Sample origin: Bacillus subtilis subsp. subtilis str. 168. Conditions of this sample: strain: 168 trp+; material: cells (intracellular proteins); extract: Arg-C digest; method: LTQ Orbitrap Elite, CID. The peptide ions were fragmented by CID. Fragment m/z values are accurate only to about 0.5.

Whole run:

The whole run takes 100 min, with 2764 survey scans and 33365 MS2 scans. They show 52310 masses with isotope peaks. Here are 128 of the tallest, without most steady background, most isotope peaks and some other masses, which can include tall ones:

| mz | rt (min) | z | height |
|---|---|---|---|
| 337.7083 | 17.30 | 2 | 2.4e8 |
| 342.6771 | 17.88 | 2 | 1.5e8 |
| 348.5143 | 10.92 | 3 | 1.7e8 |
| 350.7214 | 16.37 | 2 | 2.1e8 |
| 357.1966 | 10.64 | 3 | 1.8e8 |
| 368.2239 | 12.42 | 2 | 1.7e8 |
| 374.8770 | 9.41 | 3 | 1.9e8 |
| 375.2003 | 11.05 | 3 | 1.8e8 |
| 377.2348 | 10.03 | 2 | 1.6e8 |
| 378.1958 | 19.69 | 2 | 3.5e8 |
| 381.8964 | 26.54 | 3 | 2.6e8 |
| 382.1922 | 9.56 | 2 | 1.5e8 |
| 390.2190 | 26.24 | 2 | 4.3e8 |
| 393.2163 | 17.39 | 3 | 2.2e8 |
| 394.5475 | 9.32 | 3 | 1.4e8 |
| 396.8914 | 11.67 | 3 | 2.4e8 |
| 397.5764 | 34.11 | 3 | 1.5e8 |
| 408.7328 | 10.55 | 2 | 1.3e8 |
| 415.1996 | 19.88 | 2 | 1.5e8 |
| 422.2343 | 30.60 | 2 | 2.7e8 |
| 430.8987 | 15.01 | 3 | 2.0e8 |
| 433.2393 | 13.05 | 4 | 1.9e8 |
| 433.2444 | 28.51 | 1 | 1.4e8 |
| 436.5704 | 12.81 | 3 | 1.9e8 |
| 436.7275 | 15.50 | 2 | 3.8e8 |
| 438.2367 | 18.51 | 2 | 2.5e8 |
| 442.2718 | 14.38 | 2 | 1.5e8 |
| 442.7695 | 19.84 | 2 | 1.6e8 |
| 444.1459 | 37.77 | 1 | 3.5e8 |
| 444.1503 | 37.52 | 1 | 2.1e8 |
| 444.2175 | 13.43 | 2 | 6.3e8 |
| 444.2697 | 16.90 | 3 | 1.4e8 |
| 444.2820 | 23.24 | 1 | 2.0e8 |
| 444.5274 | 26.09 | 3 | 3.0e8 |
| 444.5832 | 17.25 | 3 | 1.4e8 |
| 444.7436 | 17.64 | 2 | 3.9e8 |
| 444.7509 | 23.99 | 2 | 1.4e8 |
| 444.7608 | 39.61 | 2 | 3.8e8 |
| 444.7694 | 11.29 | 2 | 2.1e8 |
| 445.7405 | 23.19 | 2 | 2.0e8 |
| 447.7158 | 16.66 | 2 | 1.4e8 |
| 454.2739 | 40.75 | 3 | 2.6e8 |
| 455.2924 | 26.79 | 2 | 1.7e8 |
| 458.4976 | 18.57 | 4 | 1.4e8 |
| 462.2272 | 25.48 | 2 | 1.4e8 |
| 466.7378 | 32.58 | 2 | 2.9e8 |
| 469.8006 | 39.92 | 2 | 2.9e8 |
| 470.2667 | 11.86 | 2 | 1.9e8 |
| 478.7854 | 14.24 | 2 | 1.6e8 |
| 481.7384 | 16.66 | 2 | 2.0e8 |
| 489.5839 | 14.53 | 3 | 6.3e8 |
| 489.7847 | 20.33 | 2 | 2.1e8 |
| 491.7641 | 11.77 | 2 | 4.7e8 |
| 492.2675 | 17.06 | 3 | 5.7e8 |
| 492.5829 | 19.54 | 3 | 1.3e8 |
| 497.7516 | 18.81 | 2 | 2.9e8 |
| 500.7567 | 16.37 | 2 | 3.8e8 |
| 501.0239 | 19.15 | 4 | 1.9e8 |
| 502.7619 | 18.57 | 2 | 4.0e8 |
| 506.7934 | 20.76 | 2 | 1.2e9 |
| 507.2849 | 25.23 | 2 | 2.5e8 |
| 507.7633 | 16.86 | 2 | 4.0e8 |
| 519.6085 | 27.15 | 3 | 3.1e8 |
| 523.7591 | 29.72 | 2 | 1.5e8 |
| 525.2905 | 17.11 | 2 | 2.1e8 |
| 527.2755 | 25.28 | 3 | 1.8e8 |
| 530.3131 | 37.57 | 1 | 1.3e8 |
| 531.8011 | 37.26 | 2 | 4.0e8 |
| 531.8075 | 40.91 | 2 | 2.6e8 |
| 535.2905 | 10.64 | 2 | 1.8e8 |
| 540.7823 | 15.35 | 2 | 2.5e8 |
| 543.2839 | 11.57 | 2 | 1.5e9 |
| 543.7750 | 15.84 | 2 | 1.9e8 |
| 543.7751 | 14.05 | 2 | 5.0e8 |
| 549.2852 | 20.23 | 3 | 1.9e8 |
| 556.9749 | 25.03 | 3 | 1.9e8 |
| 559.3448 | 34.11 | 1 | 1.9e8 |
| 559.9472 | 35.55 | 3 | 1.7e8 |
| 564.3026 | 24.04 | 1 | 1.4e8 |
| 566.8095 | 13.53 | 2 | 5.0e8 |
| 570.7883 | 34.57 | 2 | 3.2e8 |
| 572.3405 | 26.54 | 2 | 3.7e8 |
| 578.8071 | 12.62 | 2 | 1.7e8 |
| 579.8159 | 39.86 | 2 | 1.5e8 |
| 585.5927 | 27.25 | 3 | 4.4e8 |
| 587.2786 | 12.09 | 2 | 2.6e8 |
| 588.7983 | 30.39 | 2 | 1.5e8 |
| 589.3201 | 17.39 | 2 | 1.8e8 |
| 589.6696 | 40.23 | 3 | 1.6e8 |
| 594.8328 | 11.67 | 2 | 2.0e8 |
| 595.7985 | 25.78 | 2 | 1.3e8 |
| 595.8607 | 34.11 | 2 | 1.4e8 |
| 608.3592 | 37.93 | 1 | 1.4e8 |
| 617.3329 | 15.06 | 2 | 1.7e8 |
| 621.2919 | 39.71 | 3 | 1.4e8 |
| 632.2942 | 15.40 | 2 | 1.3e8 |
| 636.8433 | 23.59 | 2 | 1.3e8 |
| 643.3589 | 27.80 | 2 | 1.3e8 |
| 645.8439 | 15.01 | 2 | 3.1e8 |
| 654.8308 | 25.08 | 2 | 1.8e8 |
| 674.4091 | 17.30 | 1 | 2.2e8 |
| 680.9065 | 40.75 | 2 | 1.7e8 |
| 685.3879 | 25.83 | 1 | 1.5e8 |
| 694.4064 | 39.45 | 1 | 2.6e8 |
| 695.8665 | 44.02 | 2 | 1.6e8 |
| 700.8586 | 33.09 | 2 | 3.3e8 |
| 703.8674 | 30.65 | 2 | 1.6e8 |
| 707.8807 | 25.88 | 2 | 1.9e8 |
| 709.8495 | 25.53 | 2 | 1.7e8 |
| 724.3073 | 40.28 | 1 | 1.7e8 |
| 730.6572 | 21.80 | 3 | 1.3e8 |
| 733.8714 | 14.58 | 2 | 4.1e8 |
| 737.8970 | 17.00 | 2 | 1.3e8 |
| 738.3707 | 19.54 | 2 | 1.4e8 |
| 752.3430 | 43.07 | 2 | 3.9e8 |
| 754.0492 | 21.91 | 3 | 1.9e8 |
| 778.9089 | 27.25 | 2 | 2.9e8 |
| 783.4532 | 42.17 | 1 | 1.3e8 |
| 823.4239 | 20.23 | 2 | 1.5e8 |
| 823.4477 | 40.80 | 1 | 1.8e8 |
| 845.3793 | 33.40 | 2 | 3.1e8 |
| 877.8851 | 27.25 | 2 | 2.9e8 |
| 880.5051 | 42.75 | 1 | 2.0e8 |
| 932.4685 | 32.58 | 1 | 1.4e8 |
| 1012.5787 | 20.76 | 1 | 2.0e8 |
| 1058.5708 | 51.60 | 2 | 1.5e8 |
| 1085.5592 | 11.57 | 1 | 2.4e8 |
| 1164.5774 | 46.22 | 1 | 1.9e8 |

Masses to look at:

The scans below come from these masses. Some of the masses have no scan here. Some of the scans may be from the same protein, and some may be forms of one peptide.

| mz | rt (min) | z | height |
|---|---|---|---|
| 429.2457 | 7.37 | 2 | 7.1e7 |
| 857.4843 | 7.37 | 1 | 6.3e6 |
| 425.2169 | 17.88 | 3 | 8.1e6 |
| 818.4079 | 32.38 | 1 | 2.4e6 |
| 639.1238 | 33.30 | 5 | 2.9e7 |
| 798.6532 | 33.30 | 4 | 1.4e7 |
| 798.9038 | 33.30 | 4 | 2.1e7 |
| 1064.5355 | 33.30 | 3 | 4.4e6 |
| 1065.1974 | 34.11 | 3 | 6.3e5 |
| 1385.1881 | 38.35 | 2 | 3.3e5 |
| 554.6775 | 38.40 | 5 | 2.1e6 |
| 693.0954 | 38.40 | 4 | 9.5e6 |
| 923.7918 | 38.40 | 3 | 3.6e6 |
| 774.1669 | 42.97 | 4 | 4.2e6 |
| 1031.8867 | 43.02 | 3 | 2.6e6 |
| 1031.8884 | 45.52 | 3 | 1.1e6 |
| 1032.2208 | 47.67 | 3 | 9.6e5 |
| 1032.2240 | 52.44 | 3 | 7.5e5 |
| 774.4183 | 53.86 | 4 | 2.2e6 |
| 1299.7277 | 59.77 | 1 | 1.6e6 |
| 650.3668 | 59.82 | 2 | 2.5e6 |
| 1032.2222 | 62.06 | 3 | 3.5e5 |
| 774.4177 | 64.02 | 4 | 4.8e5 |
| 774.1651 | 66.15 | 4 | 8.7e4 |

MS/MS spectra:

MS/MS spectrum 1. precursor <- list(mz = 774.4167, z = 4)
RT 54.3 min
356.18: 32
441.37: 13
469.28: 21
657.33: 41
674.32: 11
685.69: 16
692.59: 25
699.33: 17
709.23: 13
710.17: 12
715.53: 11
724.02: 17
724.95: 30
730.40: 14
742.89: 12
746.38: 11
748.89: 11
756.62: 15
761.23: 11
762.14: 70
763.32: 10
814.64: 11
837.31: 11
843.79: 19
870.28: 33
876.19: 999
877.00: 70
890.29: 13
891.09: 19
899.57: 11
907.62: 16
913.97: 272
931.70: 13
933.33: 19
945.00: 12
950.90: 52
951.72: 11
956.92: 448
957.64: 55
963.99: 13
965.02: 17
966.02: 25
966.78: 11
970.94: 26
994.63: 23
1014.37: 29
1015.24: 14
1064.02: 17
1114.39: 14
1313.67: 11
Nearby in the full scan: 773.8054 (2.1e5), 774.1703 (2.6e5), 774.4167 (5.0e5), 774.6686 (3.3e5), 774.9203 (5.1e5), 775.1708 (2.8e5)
Fragment assignments: 1014.37 = y19^2+ | 876.19 = y25^3+ | 913.97 = y26^3+ | 956.92 = y27^3+ | 994.63 = y28^3+ | 356.18 = b3 | 469.28 = b4 | 970.94 = b18^2+
Putative peptide: LLEIPSDVTVTLN(+0.98)DNNTVAVKGPKGELTR
Confidence: low
Next best: LLEIPSDVTVTLNDNN(+0.98)TVAVKGPKGELTR - very low; LLEIPSDVTVTLNDN(+0.98)NTVAVKGPKGELTR - very low
The site of the modification is ambiguous.
Protein: Large ribosomal subunit protein uL6 (rplF, P46898)

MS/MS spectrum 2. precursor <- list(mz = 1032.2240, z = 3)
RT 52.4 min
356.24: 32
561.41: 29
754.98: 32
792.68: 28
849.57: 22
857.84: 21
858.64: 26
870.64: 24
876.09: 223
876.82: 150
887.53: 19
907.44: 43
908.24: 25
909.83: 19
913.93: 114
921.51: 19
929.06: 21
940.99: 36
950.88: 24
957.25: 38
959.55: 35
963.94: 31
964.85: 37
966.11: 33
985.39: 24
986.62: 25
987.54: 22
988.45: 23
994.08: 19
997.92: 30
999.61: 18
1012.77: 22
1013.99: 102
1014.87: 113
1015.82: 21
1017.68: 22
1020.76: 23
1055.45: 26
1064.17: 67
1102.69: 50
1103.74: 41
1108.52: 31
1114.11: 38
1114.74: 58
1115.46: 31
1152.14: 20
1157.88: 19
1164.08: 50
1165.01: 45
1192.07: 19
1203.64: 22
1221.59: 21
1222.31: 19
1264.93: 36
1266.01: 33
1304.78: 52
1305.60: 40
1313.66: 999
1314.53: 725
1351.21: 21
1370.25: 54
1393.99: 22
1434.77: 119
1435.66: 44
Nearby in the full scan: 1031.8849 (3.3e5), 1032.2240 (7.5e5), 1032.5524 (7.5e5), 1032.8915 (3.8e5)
Fragment assignments: 907.44 = y17^2+ | 963.94 = y18^2+ | 1014.87 = y19^2+ | 1064.17 = y20^2+ | 1114.74 = y21^2+ | 1164.08 = y22^2+ | 1221.59 = y23^2+ | 1313.66 = y25^2+ | 876.09 = y25^3+ | 1370.25 = y26^2+ | 913.93 = y26^3+ | 1434.77 = y27^2+ | 356.24 = b3
Putative peptide: LLEIPSDVTVTLNDNN(+0.98)TVAVKGPKGELTR
Confidence: very low
Next best: LLEIPSDVTVTLN(+0.98)DNNTVAVKGPKGELTR - very low; LLEIPSDVTVTLNDN(+0.98)NTVAVKGPKGELTR - very low
The site of the modification is ambiguous.
Protein: Large ribosomal subunit protein uL6 (rplF, P46898)

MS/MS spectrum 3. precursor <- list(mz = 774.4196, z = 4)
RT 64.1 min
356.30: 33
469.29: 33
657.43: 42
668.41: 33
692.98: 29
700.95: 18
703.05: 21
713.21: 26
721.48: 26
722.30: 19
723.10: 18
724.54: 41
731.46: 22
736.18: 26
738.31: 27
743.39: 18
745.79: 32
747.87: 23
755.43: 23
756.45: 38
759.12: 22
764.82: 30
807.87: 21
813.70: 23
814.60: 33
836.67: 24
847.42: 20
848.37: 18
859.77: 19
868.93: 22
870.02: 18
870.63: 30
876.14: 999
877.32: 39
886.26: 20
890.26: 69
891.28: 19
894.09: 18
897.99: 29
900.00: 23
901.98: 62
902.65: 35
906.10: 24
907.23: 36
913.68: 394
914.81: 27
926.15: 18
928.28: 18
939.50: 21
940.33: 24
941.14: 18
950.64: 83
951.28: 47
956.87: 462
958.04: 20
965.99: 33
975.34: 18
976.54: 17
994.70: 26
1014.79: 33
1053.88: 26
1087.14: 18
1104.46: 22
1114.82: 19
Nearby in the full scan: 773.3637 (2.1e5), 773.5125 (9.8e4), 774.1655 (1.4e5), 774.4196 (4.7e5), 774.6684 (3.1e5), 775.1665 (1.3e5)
Fragment assignments: 876.14 = y25^3+ | 913.68 = y26^3+ | 956.87 = y27^3+ | 356.30 = b3 | 469.29 = b4 | 950.64 = b9-H2O
Putative peptide: LLEIPSDVTVTLN(+0.98)DNNTVAVKGPKGELTR
Confidence: very low
Next best: LLEIPSDVTVTLNDNN(+0.98)TVAVKGPKGELTR - very low; LLEIPSDVTVTLNDNNTVAVKGPKGELTR via the M+1 peak - very low; LLEIPSDVTVTLNDN(+0.98)NTVAVKGPKGELTR - very low
Protein: Large ribosomal subunit protein uL6 (rplF, P46898), if the peptide is right

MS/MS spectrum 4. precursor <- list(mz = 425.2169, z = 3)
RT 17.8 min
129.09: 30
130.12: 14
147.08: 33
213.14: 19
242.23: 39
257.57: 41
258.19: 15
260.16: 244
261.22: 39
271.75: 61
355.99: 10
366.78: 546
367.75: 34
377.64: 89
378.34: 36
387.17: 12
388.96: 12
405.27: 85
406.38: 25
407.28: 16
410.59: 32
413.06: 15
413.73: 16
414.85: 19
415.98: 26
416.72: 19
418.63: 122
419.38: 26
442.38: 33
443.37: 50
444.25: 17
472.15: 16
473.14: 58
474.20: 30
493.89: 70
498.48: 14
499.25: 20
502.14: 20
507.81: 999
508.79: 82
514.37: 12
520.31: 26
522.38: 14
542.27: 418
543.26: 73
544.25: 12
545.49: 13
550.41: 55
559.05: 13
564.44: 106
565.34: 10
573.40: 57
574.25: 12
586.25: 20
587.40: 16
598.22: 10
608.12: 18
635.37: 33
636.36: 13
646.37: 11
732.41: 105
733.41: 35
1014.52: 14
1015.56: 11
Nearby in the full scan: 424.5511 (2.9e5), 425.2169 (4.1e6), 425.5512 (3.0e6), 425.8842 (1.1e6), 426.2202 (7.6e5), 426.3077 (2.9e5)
Fragment assignments: 147.08 = y1 | 260.16 = y2 | 520.31 = y4 | 635.37 = y5 | 732.41 = y6 | 366.78 = y6^2+ | 405.27 = b3 | 542.27 = b4 | 271.75 = b4^2+ | 377.64 = b6^2+ | 443.37 = b7^2+ | 1014.52 = b8 | 507.81 = b8^2+ | 564.44 = b9^2+ | 242.23 = y2-H2O | 550.41 = y9-H2O^2+ | 406.38 = b3 M+1 | 543.26 = b4 M+1 | 636.36 = y5 M+1 | 733.41 = y6 M+1 | 1015.56 = b8 M+1
Putative peptide: RTFHPDMEIK
Confidence: high
Protein: Large ribosomal subunit protein uL6 (rplF, P46898)

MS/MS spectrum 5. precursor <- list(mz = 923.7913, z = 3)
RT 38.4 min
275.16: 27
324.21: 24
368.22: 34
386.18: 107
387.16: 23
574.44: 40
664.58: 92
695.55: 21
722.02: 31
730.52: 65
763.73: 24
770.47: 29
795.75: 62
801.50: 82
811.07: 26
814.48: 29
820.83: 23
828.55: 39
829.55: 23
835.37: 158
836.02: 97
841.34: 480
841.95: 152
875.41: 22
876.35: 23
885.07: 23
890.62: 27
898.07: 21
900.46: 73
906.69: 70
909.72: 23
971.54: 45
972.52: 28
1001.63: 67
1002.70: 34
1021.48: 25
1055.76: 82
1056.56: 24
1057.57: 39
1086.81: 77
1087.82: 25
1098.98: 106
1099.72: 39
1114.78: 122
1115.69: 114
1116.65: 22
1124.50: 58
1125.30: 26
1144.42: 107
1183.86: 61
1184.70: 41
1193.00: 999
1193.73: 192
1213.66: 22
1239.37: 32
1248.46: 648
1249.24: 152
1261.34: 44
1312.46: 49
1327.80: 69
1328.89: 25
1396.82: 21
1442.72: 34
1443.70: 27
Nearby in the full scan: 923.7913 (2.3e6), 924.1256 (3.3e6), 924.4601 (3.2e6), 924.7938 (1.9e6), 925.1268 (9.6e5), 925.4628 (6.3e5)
Fragment assignments: 275.16 = y2 | 574.44 = y5 | 730.52 = y6 | 801.50 = y7 | 1001.63 = y9 | 1114.78 = y10 | 1213.66 = y11 | 836.02 = y15^2+ | 1086.81 = y19^2+ | 1144.42 = y20^2+ | 1193.00 = y21^2+ | 1261.34 = y22^2+ | 841.34 = y22^3+ | 386.18 = b3 | 971.54 = b8 | 1099.72 = b9 | 828.55 = b14^2+ | 885.07 = b15^2+ | 1098.98 = b19^2+ | 1248.46 = b22^2+ | 1312.46 = b23^2+ | 368.22 = b3-H2O | 664.58 = y12^2+ or b11^2+ | 387.16 = b3 M+1 | 972.52 = b8 M+1 | 1002.70 = y9 M+1
Putative peptide: TFHPDMEIKVEDNVLTVARPSDQK
Confidence: high
Protein: Large ribosomal subunit protein uL6 (rplF, P46898)

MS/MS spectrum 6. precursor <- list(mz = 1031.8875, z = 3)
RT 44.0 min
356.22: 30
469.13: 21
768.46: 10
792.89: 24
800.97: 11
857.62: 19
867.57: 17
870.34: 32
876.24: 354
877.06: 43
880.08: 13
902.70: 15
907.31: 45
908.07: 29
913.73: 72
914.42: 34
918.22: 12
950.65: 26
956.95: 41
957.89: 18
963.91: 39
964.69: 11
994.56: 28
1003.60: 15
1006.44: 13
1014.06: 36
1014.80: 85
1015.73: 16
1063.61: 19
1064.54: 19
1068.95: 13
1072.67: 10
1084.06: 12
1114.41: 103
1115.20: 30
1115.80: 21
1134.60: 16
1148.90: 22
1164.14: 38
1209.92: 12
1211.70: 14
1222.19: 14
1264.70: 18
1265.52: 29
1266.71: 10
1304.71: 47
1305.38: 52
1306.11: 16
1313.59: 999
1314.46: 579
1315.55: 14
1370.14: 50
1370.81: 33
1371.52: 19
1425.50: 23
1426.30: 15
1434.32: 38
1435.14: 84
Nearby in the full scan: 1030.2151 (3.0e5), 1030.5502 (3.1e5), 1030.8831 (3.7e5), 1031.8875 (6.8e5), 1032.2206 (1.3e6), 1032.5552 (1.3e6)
Fragment assignments: 907.31 = y17^2+ | 963.91 = y18^2+ | 1014.06 = y19^2+ | 1114.41 = y21^2+ | 1313.59 = y25^2+ | 876.24 = y25^3+ | 913.73 = y26^3+ | 1434.32 = y27^2+ | 356.22 = b3 | 469.13 = b4
Putative peptide: LLEIPSDVTVTLNDNNTVAVKGPKGELTR
Confidence: fairly high
Protein: Large ribosomal subunit protein uL6 (rplF, P46898)

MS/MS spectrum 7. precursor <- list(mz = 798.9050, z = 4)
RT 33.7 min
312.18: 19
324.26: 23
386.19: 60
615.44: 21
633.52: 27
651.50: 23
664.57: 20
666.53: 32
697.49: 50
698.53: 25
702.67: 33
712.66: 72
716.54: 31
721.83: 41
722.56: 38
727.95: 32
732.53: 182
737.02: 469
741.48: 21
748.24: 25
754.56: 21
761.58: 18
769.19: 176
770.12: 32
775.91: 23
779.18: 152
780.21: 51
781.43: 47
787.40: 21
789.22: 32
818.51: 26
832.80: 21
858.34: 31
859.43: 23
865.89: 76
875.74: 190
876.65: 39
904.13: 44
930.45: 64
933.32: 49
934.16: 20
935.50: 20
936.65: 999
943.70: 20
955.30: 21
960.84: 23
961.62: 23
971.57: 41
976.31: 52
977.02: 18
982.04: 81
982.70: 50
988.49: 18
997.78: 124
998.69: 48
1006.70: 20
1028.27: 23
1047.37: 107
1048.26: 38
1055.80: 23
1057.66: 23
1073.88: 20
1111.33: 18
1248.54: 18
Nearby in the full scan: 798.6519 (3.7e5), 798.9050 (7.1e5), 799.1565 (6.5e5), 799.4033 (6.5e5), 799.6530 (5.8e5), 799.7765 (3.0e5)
Fragment assignments: 697.49 = y5 | 769.19 = y13^2+ | 818.51 = y14^2+ | 875.74 = y15^2+ | 933.32 = y16^2+ | 997.78 = y17^2+ | 1047.37 = y18^2+ | 982.04 = y25^3+ | 386.19 = b3 | 858.34 = b7 | 971.57 = b8 | 779.18 = b13^2+ or y20^3+ | 698.53 = y5 M+1
Putative peptide: TFHPDMEIKVEDNVLTVARPSDQKEHR via the M+1 peak
Confidence: low
Next best: TFHPDMEIKVEDN(+0.98)VLTVARPSDQKEHR - low
A deamidated peptide is hard to tell from a heavier isotope of the unmodified one.
Protein: Large ribosomal subunit protein uL6 (rplF, P46898)

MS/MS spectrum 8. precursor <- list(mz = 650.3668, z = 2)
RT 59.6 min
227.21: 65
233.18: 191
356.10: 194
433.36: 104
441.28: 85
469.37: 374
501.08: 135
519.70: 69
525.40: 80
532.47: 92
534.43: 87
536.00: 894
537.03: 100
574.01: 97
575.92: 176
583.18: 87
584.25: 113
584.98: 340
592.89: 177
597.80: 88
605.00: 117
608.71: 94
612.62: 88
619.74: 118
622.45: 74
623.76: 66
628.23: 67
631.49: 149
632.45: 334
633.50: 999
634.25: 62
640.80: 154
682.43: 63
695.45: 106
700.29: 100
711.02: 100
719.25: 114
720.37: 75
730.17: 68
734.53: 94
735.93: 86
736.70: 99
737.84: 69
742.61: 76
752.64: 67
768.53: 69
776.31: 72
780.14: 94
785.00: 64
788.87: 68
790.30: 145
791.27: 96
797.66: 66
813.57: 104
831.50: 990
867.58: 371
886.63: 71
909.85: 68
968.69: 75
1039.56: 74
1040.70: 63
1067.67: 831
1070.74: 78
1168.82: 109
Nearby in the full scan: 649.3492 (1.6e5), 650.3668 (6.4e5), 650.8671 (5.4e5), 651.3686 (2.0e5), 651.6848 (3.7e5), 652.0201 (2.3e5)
Fragment assignments: 233.18 = y2 | 433.36 = y4 | 532.47 = y5 | 734.53 = y7 | 831.50 = y8 | 227.21 = b2 | 469.37 = b4 | 768.53 = b7 | 867.58 = b8 | 968.69 = b9 | 1067.67 = b10 | 813.57 = y8-H2O | 441.28 = a4
Putative peptide: LLEIPSDVTVTL
Confidence: high
Protein: Large ribosomal subunit protein uL6 (rplF, P46898)

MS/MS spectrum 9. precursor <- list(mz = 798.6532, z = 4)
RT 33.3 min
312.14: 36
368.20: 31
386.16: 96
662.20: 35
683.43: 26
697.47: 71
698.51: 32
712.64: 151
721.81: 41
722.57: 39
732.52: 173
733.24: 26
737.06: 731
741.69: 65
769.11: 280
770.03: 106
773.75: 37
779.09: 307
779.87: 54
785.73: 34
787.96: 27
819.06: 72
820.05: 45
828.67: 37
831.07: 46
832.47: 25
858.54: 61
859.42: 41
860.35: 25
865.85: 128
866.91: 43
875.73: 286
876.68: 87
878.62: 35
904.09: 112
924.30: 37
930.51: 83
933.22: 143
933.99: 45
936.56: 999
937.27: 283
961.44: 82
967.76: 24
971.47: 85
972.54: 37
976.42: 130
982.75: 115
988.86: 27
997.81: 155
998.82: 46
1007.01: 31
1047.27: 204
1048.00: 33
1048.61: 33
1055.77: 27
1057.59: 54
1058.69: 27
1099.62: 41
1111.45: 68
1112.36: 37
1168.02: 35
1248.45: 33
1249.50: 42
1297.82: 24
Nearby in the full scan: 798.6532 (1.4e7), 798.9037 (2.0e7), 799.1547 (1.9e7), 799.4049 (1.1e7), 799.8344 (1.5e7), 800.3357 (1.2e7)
Against scan 5, the neutral mass is about 422.23 Da heavier. Recurring here: scan 5's b3, b8, b9, b14^2+ and b22^2+. Moved by the same mass, divided by the ion's charge: scan 5's y2 to 697.47 (y5 here), y15^2+ to 1047.27 (y18^2+ here), y19^2+ to 1297.82 (y22^2+ here).
Fragment assignments: 312.14 = y2 | 697.47 = y5 | 712.64 = y12^2+ | 769.11 = y13^2+ | 875.73 = y15^2+ | 933.22 = y16^2+ | 997.81 = y17^2+ | 1047.27 = y18^2+ | 1297.82 = y22^2+ | 865.85 = y22^3+ | 904.09 = y23^3+ | 936.56 = y24^3+ | 386.16 = b3 | 858.54 = b7 | 971.47 = b8 | 1099.62 = b9 | 828.67 = b14^2+ | 1248.45 = b22^2+ | 368.20 = b3-H2O | 779.09 = b13^2+ or y20^3+ | 930.51 = y24-H2O^3+ or y24-NH3^3+ | 698.51 = y5 M+1 | 859.42 = b7 M+1 | 972.54 = b8 M+1
Putative peptide: TFHPDMEIKVEDNVLTVARPSDQKEHR
Confidence: high
Protein: Large ribosomal subunit protein uL6 (rplF, P46898)

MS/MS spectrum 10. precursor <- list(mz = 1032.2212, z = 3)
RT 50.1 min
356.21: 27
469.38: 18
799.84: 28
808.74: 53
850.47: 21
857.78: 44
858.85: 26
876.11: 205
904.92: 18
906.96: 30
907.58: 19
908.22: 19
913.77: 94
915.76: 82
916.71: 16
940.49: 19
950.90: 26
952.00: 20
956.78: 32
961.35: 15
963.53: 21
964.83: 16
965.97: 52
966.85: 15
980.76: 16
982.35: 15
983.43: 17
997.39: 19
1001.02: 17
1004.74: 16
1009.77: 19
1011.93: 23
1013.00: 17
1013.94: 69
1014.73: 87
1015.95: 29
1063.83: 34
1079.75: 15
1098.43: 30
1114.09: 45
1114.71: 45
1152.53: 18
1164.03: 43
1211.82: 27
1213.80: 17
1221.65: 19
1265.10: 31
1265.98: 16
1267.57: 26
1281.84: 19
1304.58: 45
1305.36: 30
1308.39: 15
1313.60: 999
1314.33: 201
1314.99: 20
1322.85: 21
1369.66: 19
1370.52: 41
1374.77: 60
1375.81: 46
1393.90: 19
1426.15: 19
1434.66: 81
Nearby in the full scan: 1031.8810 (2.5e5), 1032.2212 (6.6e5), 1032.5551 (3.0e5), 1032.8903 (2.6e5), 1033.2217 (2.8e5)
Fragment assignments: 1014.73 = y19^2+ | 1114.71 = y21^2+ | 1164.03 = y22^2+ | 1265.10 = y24^2+ | 1313.60 = y25^2+ | 876.11 = y25^3+ | 1370.52 = y26^2+ | 913.77 = y26^3+ | 1434.66 = y27^2+ | 356.21 = b3
Putative peptide: LLEIPSDVTVTLNDNN(+0.98)TVAVKGPKGELTR
Confidence: very low
Next best: LLEIPSDVTVTLNDN(+0.98)NTVAVKGPKGELTR - very low; LLEIPSDVTVTLN(+0.98)DNNTVAVKGPKGELTR - very low
The site of the modification is ambiguous.
Protein: Large ribosomal subunit protein uL6 (rplF, P46898), if the peptide is right

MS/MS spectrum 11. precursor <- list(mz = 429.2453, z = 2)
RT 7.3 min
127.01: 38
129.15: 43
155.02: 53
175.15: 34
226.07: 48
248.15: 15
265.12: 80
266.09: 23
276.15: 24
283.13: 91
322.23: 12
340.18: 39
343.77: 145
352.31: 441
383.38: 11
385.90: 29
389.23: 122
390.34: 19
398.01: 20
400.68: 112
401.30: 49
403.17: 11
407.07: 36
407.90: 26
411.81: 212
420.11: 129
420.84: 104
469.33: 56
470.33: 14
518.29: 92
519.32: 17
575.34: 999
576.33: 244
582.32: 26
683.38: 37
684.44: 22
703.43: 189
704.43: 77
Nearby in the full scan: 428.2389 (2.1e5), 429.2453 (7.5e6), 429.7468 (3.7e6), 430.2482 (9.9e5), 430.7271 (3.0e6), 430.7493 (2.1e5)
Fragment assignments: 175.15 = y1 | 276.15 = y2 | 389.23 = y3 | 518.29 = y4 | 575.34 = y5 | 703.43 = y6 | 352.31 = y6^2+ | 400.68 = y7^2+ | 155.02 = b2 | 283.13 = b3 | 340.18 = b4 | 469.33 = b5 | 582.32 = b6 | 683.38 = b7 | 265.12 = b3-H2O | 322.23 = b4-H2O | 127.01 = a2 | 420.11 = precursor-H2O^2+ | 390.34 = y3 M+1 | 470.33 = b5 M+1 | 519.32 = y4 M+1 | 576.33 = y5 M+1 | 704.43 = y6 M+1
Putative peptide: GPKGELTR
Confidence: high
Protein: Large ribosomal subunit protein uL6 (rplF, P46898)

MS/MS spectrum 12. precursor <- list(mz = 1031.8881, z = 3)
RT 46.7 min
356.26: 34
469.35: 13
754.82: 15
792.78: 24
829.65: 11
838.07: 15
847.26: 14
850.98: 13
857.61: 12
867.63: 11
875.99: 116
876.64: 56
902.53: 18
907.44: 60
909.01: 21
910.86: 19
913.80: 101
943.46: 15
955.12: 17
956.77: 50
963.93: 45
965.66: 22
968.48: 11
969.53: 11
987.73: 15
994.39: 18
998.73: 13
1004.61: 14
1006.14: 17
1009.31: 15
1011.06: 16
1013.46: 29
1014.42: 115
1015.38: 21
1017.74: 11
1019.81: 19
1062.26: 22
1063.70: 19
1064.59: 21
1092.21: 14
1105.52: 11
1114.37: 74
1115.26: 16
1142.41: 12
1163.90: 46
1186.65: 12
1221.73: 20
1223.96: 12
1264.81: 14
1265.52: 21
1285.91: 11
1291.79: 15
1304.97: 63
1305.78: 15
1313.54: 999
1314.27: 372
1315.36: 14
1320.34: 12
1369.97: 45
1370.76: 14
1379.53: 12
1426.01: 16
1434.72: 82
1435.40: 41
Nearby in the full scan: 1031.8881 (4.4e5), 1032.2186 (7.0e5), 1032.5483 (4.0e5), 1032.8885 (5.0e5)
The same precursor as scan 6, but 3 min later. Recurring here: that scan's b3, y18^2+, y19^2+, y21^2+, y25^2+, y25^3+, y26^3+ and y27^2+.
Fragment assignments: 792.78 = y15^2+ | 963.93 = y18^2+ | 1014.42 = y19^2+ | 1114.37 = y21^2+ | 1163.90 = y22^2+ | 1313.54 = y25^2+ | 875.99 = y25^3+ | 1369.97 = y26^2+ | 913.80 = y26^3+ | 1434.72 = y27^2+ | 956.77 = y27^3+ | 356.26 = b3
Putative peptide: LLEIPSDVTVTLNDNNTVAVKGPKGELTR
Confidence: fairly high
Protein: Large ribosomal subunit protein uL6 (rplF, P46898)

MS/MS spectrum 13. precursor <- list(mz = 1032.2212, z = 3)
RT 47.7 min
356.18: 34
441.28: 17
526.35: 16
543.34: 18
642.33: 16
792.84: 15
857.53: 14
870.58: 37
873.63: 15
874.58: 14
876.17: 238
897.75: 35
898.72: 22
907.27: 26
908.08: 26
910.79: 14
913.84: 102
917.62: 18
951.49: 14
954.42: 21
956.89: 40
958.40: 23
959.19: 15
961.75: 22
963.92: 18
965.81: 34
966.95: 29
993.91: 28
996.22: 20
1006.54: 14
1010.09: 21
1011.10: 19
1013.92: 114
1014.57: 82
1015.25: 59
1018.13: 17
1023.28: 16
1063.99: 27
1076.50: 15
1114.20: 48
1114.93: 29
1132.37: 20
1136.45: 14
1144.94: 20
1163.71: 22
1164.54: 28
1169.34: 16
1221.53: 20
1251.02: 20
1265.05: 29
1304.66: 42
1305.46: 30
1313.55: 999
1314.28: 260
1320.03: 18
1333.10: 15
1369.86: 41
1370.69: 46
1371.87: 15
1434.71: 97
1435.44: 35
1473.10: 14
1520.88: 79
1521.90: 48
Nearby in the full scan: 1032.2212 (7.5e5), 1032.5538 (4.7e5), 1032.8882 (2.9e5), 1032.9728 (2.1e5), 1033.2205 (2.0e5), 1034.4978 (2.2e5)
Fragment assignments: 1014.57 = y19^2+ | 1063.99 = y20^2+ | 1114.93 = y21^2+ | 1265.05 = y24^2+ | 1313.55 = y25^2+ | 876.17 = y25^3+ | 913.84 = y26^3+ | 1434.71 = y27^2+ | 956.89 = y27^3+ | 356.18 = b3 | 1304.66 = y25-H2O^2+
Putative peptide: LLEIPSDVTVTLNDNN(+0.98)TVAVKGPKGELTR
Confidence: very low
Next best: LLEIPSDVTVTLNDN(+0.98)NTVAVKGPKGELTR - very low; LLEIPSDVTVTLN(+0.98)DNNTVAVKGPKGELTR - very low
The site of the modification is ambiguous.
Protein: Large ribosomal subunit protein uL6 (rplF, P46898), if the peptide is right

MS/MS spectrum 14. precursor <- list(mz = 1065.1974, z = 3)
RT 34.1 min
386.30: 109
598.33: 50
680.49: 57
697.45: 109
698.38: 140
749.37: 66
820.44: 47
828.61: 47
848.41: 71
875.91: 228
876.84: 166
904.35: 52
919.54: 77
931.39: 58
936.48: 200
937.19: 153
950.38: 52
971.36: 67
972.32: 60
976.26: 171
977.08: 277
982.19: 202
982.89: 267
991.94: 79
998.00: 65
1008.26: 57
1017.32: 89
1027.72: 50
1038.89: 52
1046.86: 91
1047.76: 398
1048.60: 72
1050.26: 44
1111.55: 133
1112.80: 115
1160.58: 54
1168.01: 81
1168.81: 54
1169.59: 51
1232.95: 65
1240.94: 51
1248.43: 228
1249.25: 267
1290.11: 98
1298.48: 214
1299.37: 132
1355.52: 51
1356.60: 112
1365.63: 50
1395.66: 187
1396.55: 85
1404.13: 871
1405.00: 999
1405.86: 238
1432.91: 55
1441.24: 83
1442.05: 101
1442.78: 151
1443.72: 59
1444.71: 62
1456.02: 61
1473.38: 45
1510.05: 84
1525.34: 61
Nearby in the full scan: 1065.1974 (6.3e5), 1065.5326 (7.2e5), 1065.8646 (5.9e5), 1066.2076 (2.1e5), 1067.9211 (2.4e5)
Fragment assignments: 697.45 = y5 | 998.00 = y17^2+ | 1047.76 = y18^2+ | 1111.55 = y19^2+ | 1168.01 = y20^2+ | 1232.95 = y21^2+ | 1298.48 = y22^2+ | 904.35 = y23^3+ | 1404.13 = y24^2+ | 386.30 = b3 | 598.33 = b5 | 971.36 = b8 | 1442.78 = b12 | 1441.24 = b25^2+ | 1510.05 = b26^2+ | 680.49 = y5-NH3 | 875.91 = y15^2+ or b23^3+ | 1443.72 = b12 M+1
Putative peptide: TFHPDMEIKVEDN(+0.98)VLTVARPSDQKEHR via the M+1 peak
Confidence: low
Next best: TFHPDMEIKVEDNVLTVARPSDQ(+0.98)KEHR via the M+1 peak - very low
Protein: Large ribosomal subunit protein uL6 (rplF, P46898)

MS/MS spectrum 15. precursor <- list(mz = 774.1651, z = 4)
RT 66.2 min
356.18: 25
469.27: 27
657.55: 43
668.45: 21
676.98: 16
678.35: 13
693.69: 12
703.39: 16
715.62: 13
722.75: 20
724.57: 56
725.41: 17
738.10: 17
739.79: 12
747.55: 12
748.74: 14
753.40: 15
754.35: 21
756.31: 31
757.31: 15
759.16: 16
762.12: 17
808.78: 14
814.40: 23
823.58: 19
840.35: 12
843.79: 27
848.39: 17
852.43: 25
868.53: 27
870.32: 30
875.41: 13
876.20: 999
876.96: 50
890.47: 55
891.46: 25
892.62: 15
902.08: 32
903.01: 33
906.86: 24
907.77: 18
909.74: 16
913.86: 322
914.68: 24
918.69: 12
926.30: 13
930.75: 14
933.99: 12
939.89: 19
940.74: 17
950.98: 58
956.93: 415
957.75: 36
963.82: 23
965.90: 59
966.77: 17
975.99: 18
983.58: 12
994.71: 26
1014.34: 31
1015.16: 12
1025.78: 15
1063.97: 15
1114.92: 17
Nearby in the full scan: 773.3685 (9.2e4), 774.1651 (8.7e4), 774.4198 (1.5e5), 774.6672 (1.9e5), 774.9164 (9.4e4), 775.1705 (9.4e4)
The same neutral mass as scan 6, in a different charge state, but 22 min later. The peaks in common include scan 6's b3, b4, y18^2+, y19^2+, y25^3+ and y26^3+.
Fragment assignments: 963.82 = y18^2+ | 1014.34 = y19^2+ | 876.20 = y25^3+ | 913.86 = y26^3+ | 956.93 = y27^3+ | 356.18 = b3 | 469.27 = b4
Putative peptide: LLEIPSDVTVTLNDNNTVAVKGPKGELTR
Confidence: high
Protein: Large ribosomal subunit protein uL6 (rplF, P46898)

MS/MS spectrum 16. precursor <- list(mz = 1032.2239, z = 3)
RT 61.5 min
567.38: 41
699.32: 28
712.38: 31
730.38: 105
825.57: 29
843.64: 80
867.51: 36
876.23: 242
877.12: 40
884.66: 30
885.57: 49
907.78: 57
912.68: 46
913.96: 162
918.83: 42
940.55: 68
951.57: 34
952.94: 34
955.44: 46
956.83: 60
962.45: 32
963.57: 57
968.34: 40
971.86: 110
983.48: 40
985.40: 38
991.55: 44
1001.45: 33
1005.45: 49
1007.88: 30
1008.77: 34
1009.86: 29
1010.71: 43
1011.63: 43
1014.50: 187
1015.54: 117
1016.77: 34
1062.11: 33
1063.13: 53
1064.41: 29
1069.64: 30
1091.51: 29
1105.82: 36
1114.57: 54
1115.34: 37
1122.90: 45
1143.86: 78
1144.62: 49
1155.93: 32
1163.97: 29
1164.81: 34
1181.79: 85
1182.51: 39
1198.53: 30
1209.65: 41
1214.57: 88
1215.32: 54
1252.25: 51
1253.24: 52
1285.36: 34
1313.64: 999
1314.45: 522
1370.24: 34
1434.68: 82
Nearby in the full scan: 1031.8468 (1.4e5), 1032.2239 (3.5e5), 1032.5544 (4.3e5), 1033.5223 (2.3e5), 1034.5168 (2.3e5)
Fragment assignments: 1014.50 = y19^2+ | 1114.57 = y21^2+ | 1313.64 = y25^2+ | 876.23 = y25^3+ | 1370.24 = y26^2+ | 913.96 = y26^3+ | 1434.68 = y27^2+ | 867.51 = b8
Putative peptide: LLEIPSDVTVTLNDN(+0.98)NTVAVKGPKGELTR
Confidence: very low
Next best: LLEIPSDVTVTLNDNN(+0.98)TVAVKGPKGELTR - very low; LLEIPSDVTVTLN(+0.98)DNNTVAVKGPKGELTR - very low
The site of the modification is ambiguous.
Protein: Large ribosomal subunit protein uL6 (rplF, P46898), if the peptide is right

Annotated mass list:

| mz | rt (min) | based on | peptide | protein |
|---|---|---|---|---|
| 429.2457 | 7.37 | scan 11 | GPKGELTR | rplF |
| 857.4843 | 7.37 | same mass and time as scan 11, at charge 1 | GPKGELTR | rplF |
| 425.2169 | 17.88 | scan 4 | RTFHPDMEIK | rplF |
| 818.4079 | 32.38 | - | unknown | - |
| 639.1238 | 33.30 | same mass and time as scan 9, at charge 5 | TFHPDMEIKVEDNVLTVARPSDQKEHR | rplF |
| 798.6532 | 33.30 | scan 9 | TFHPDMEIKVEDNVLTVARPSDQKEHR | rplF |
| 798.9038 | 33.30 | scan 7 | TFHPDMEIKVEDNVLTVARPSDQKEHR via the M+1 peak (uncertain) | rplF |
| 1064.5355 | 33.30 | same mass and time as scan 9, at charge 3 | TFHPDMEIKVEDNVLTVARPSDQKEHR | rplF |
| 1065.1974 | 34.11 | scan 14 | TFHPDMEIKVEDN(+0.98)VLTVARPSDQKEHR via the M+1 peak (uncertain) | rplF |
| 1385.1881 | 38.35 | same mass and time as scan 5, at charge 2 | TFHPDMEIKVEDNVLTVARPSDQK | rplF |
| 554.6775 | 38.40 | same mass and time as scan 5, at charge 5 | TFHPDMEIKVEDNVLTVARPSDQK | rplF |
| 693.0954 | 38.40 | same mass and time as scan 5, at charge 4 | TFHPDMEIKVEDNVLTVARPSDQK | rplF |
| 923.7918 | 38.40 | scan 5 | TFHPDMEIKVEDNVLTVARPSDQK | rplF |
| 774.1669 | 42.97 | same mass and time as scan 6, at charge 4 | LLEIPSDVTVTLNDNNTVAVKGPKGELTR | rplF |
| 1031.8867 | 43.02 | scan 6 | LLEIPSDVTVTLNDNNTVAVKGPKGELTR | rplF |
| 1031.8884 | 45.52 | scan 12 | LLEIPSDVTVTLNDNNTVAVKGPKGELTR | rplF |
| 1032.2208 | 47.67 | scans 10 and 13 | LLEIPSDVTVTLNDNN(+0.98)TVAVKGPKGELTR (only a guess) | rplF, if the peptide is right |
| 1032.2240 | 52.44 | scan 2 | LLEIPSDVTVTLNDNN(+0.98)TVAVKGPKGELTR (site uncertain) | rplF |
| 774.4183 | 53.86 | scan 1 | LLEIPSDVTVTLN(+0.98)DNNTVAVKGPKGELTR (site uncertain) | rplF |
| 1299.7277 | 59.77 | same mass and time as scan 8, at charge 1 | LLEIPSDVTVTL | rplF |
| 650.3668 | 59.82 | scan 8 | LLEIPSDVTVTL | rplF |
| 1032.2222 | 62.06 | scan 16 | LLEIPSDVTVTLNDN(+0.98)NTVAVKGPKGELTR (only a guess) | rplF, if the peptide is right |
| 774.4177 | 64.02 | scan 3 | LLEIPSDVTVTLN(+0.98)DNNTVAVKGPKGELTR (only a guess) | rplF, if the peptide is right |
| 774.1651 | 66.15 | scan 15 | LLEIPSDVTVTLNDNNTVAVKGPKGELTR | rplF |

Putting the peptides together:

- Scans 1, 2, 4, 5, 6, 7, 8, 9, 11, 12, 14 and 15: 6 peptides of Large ribosomal subunit protein uL6 (rplF, P46898). These scans cover residues 8-63 of its 179 residues. Scans 3, 10, 13 and 16 may belong here too.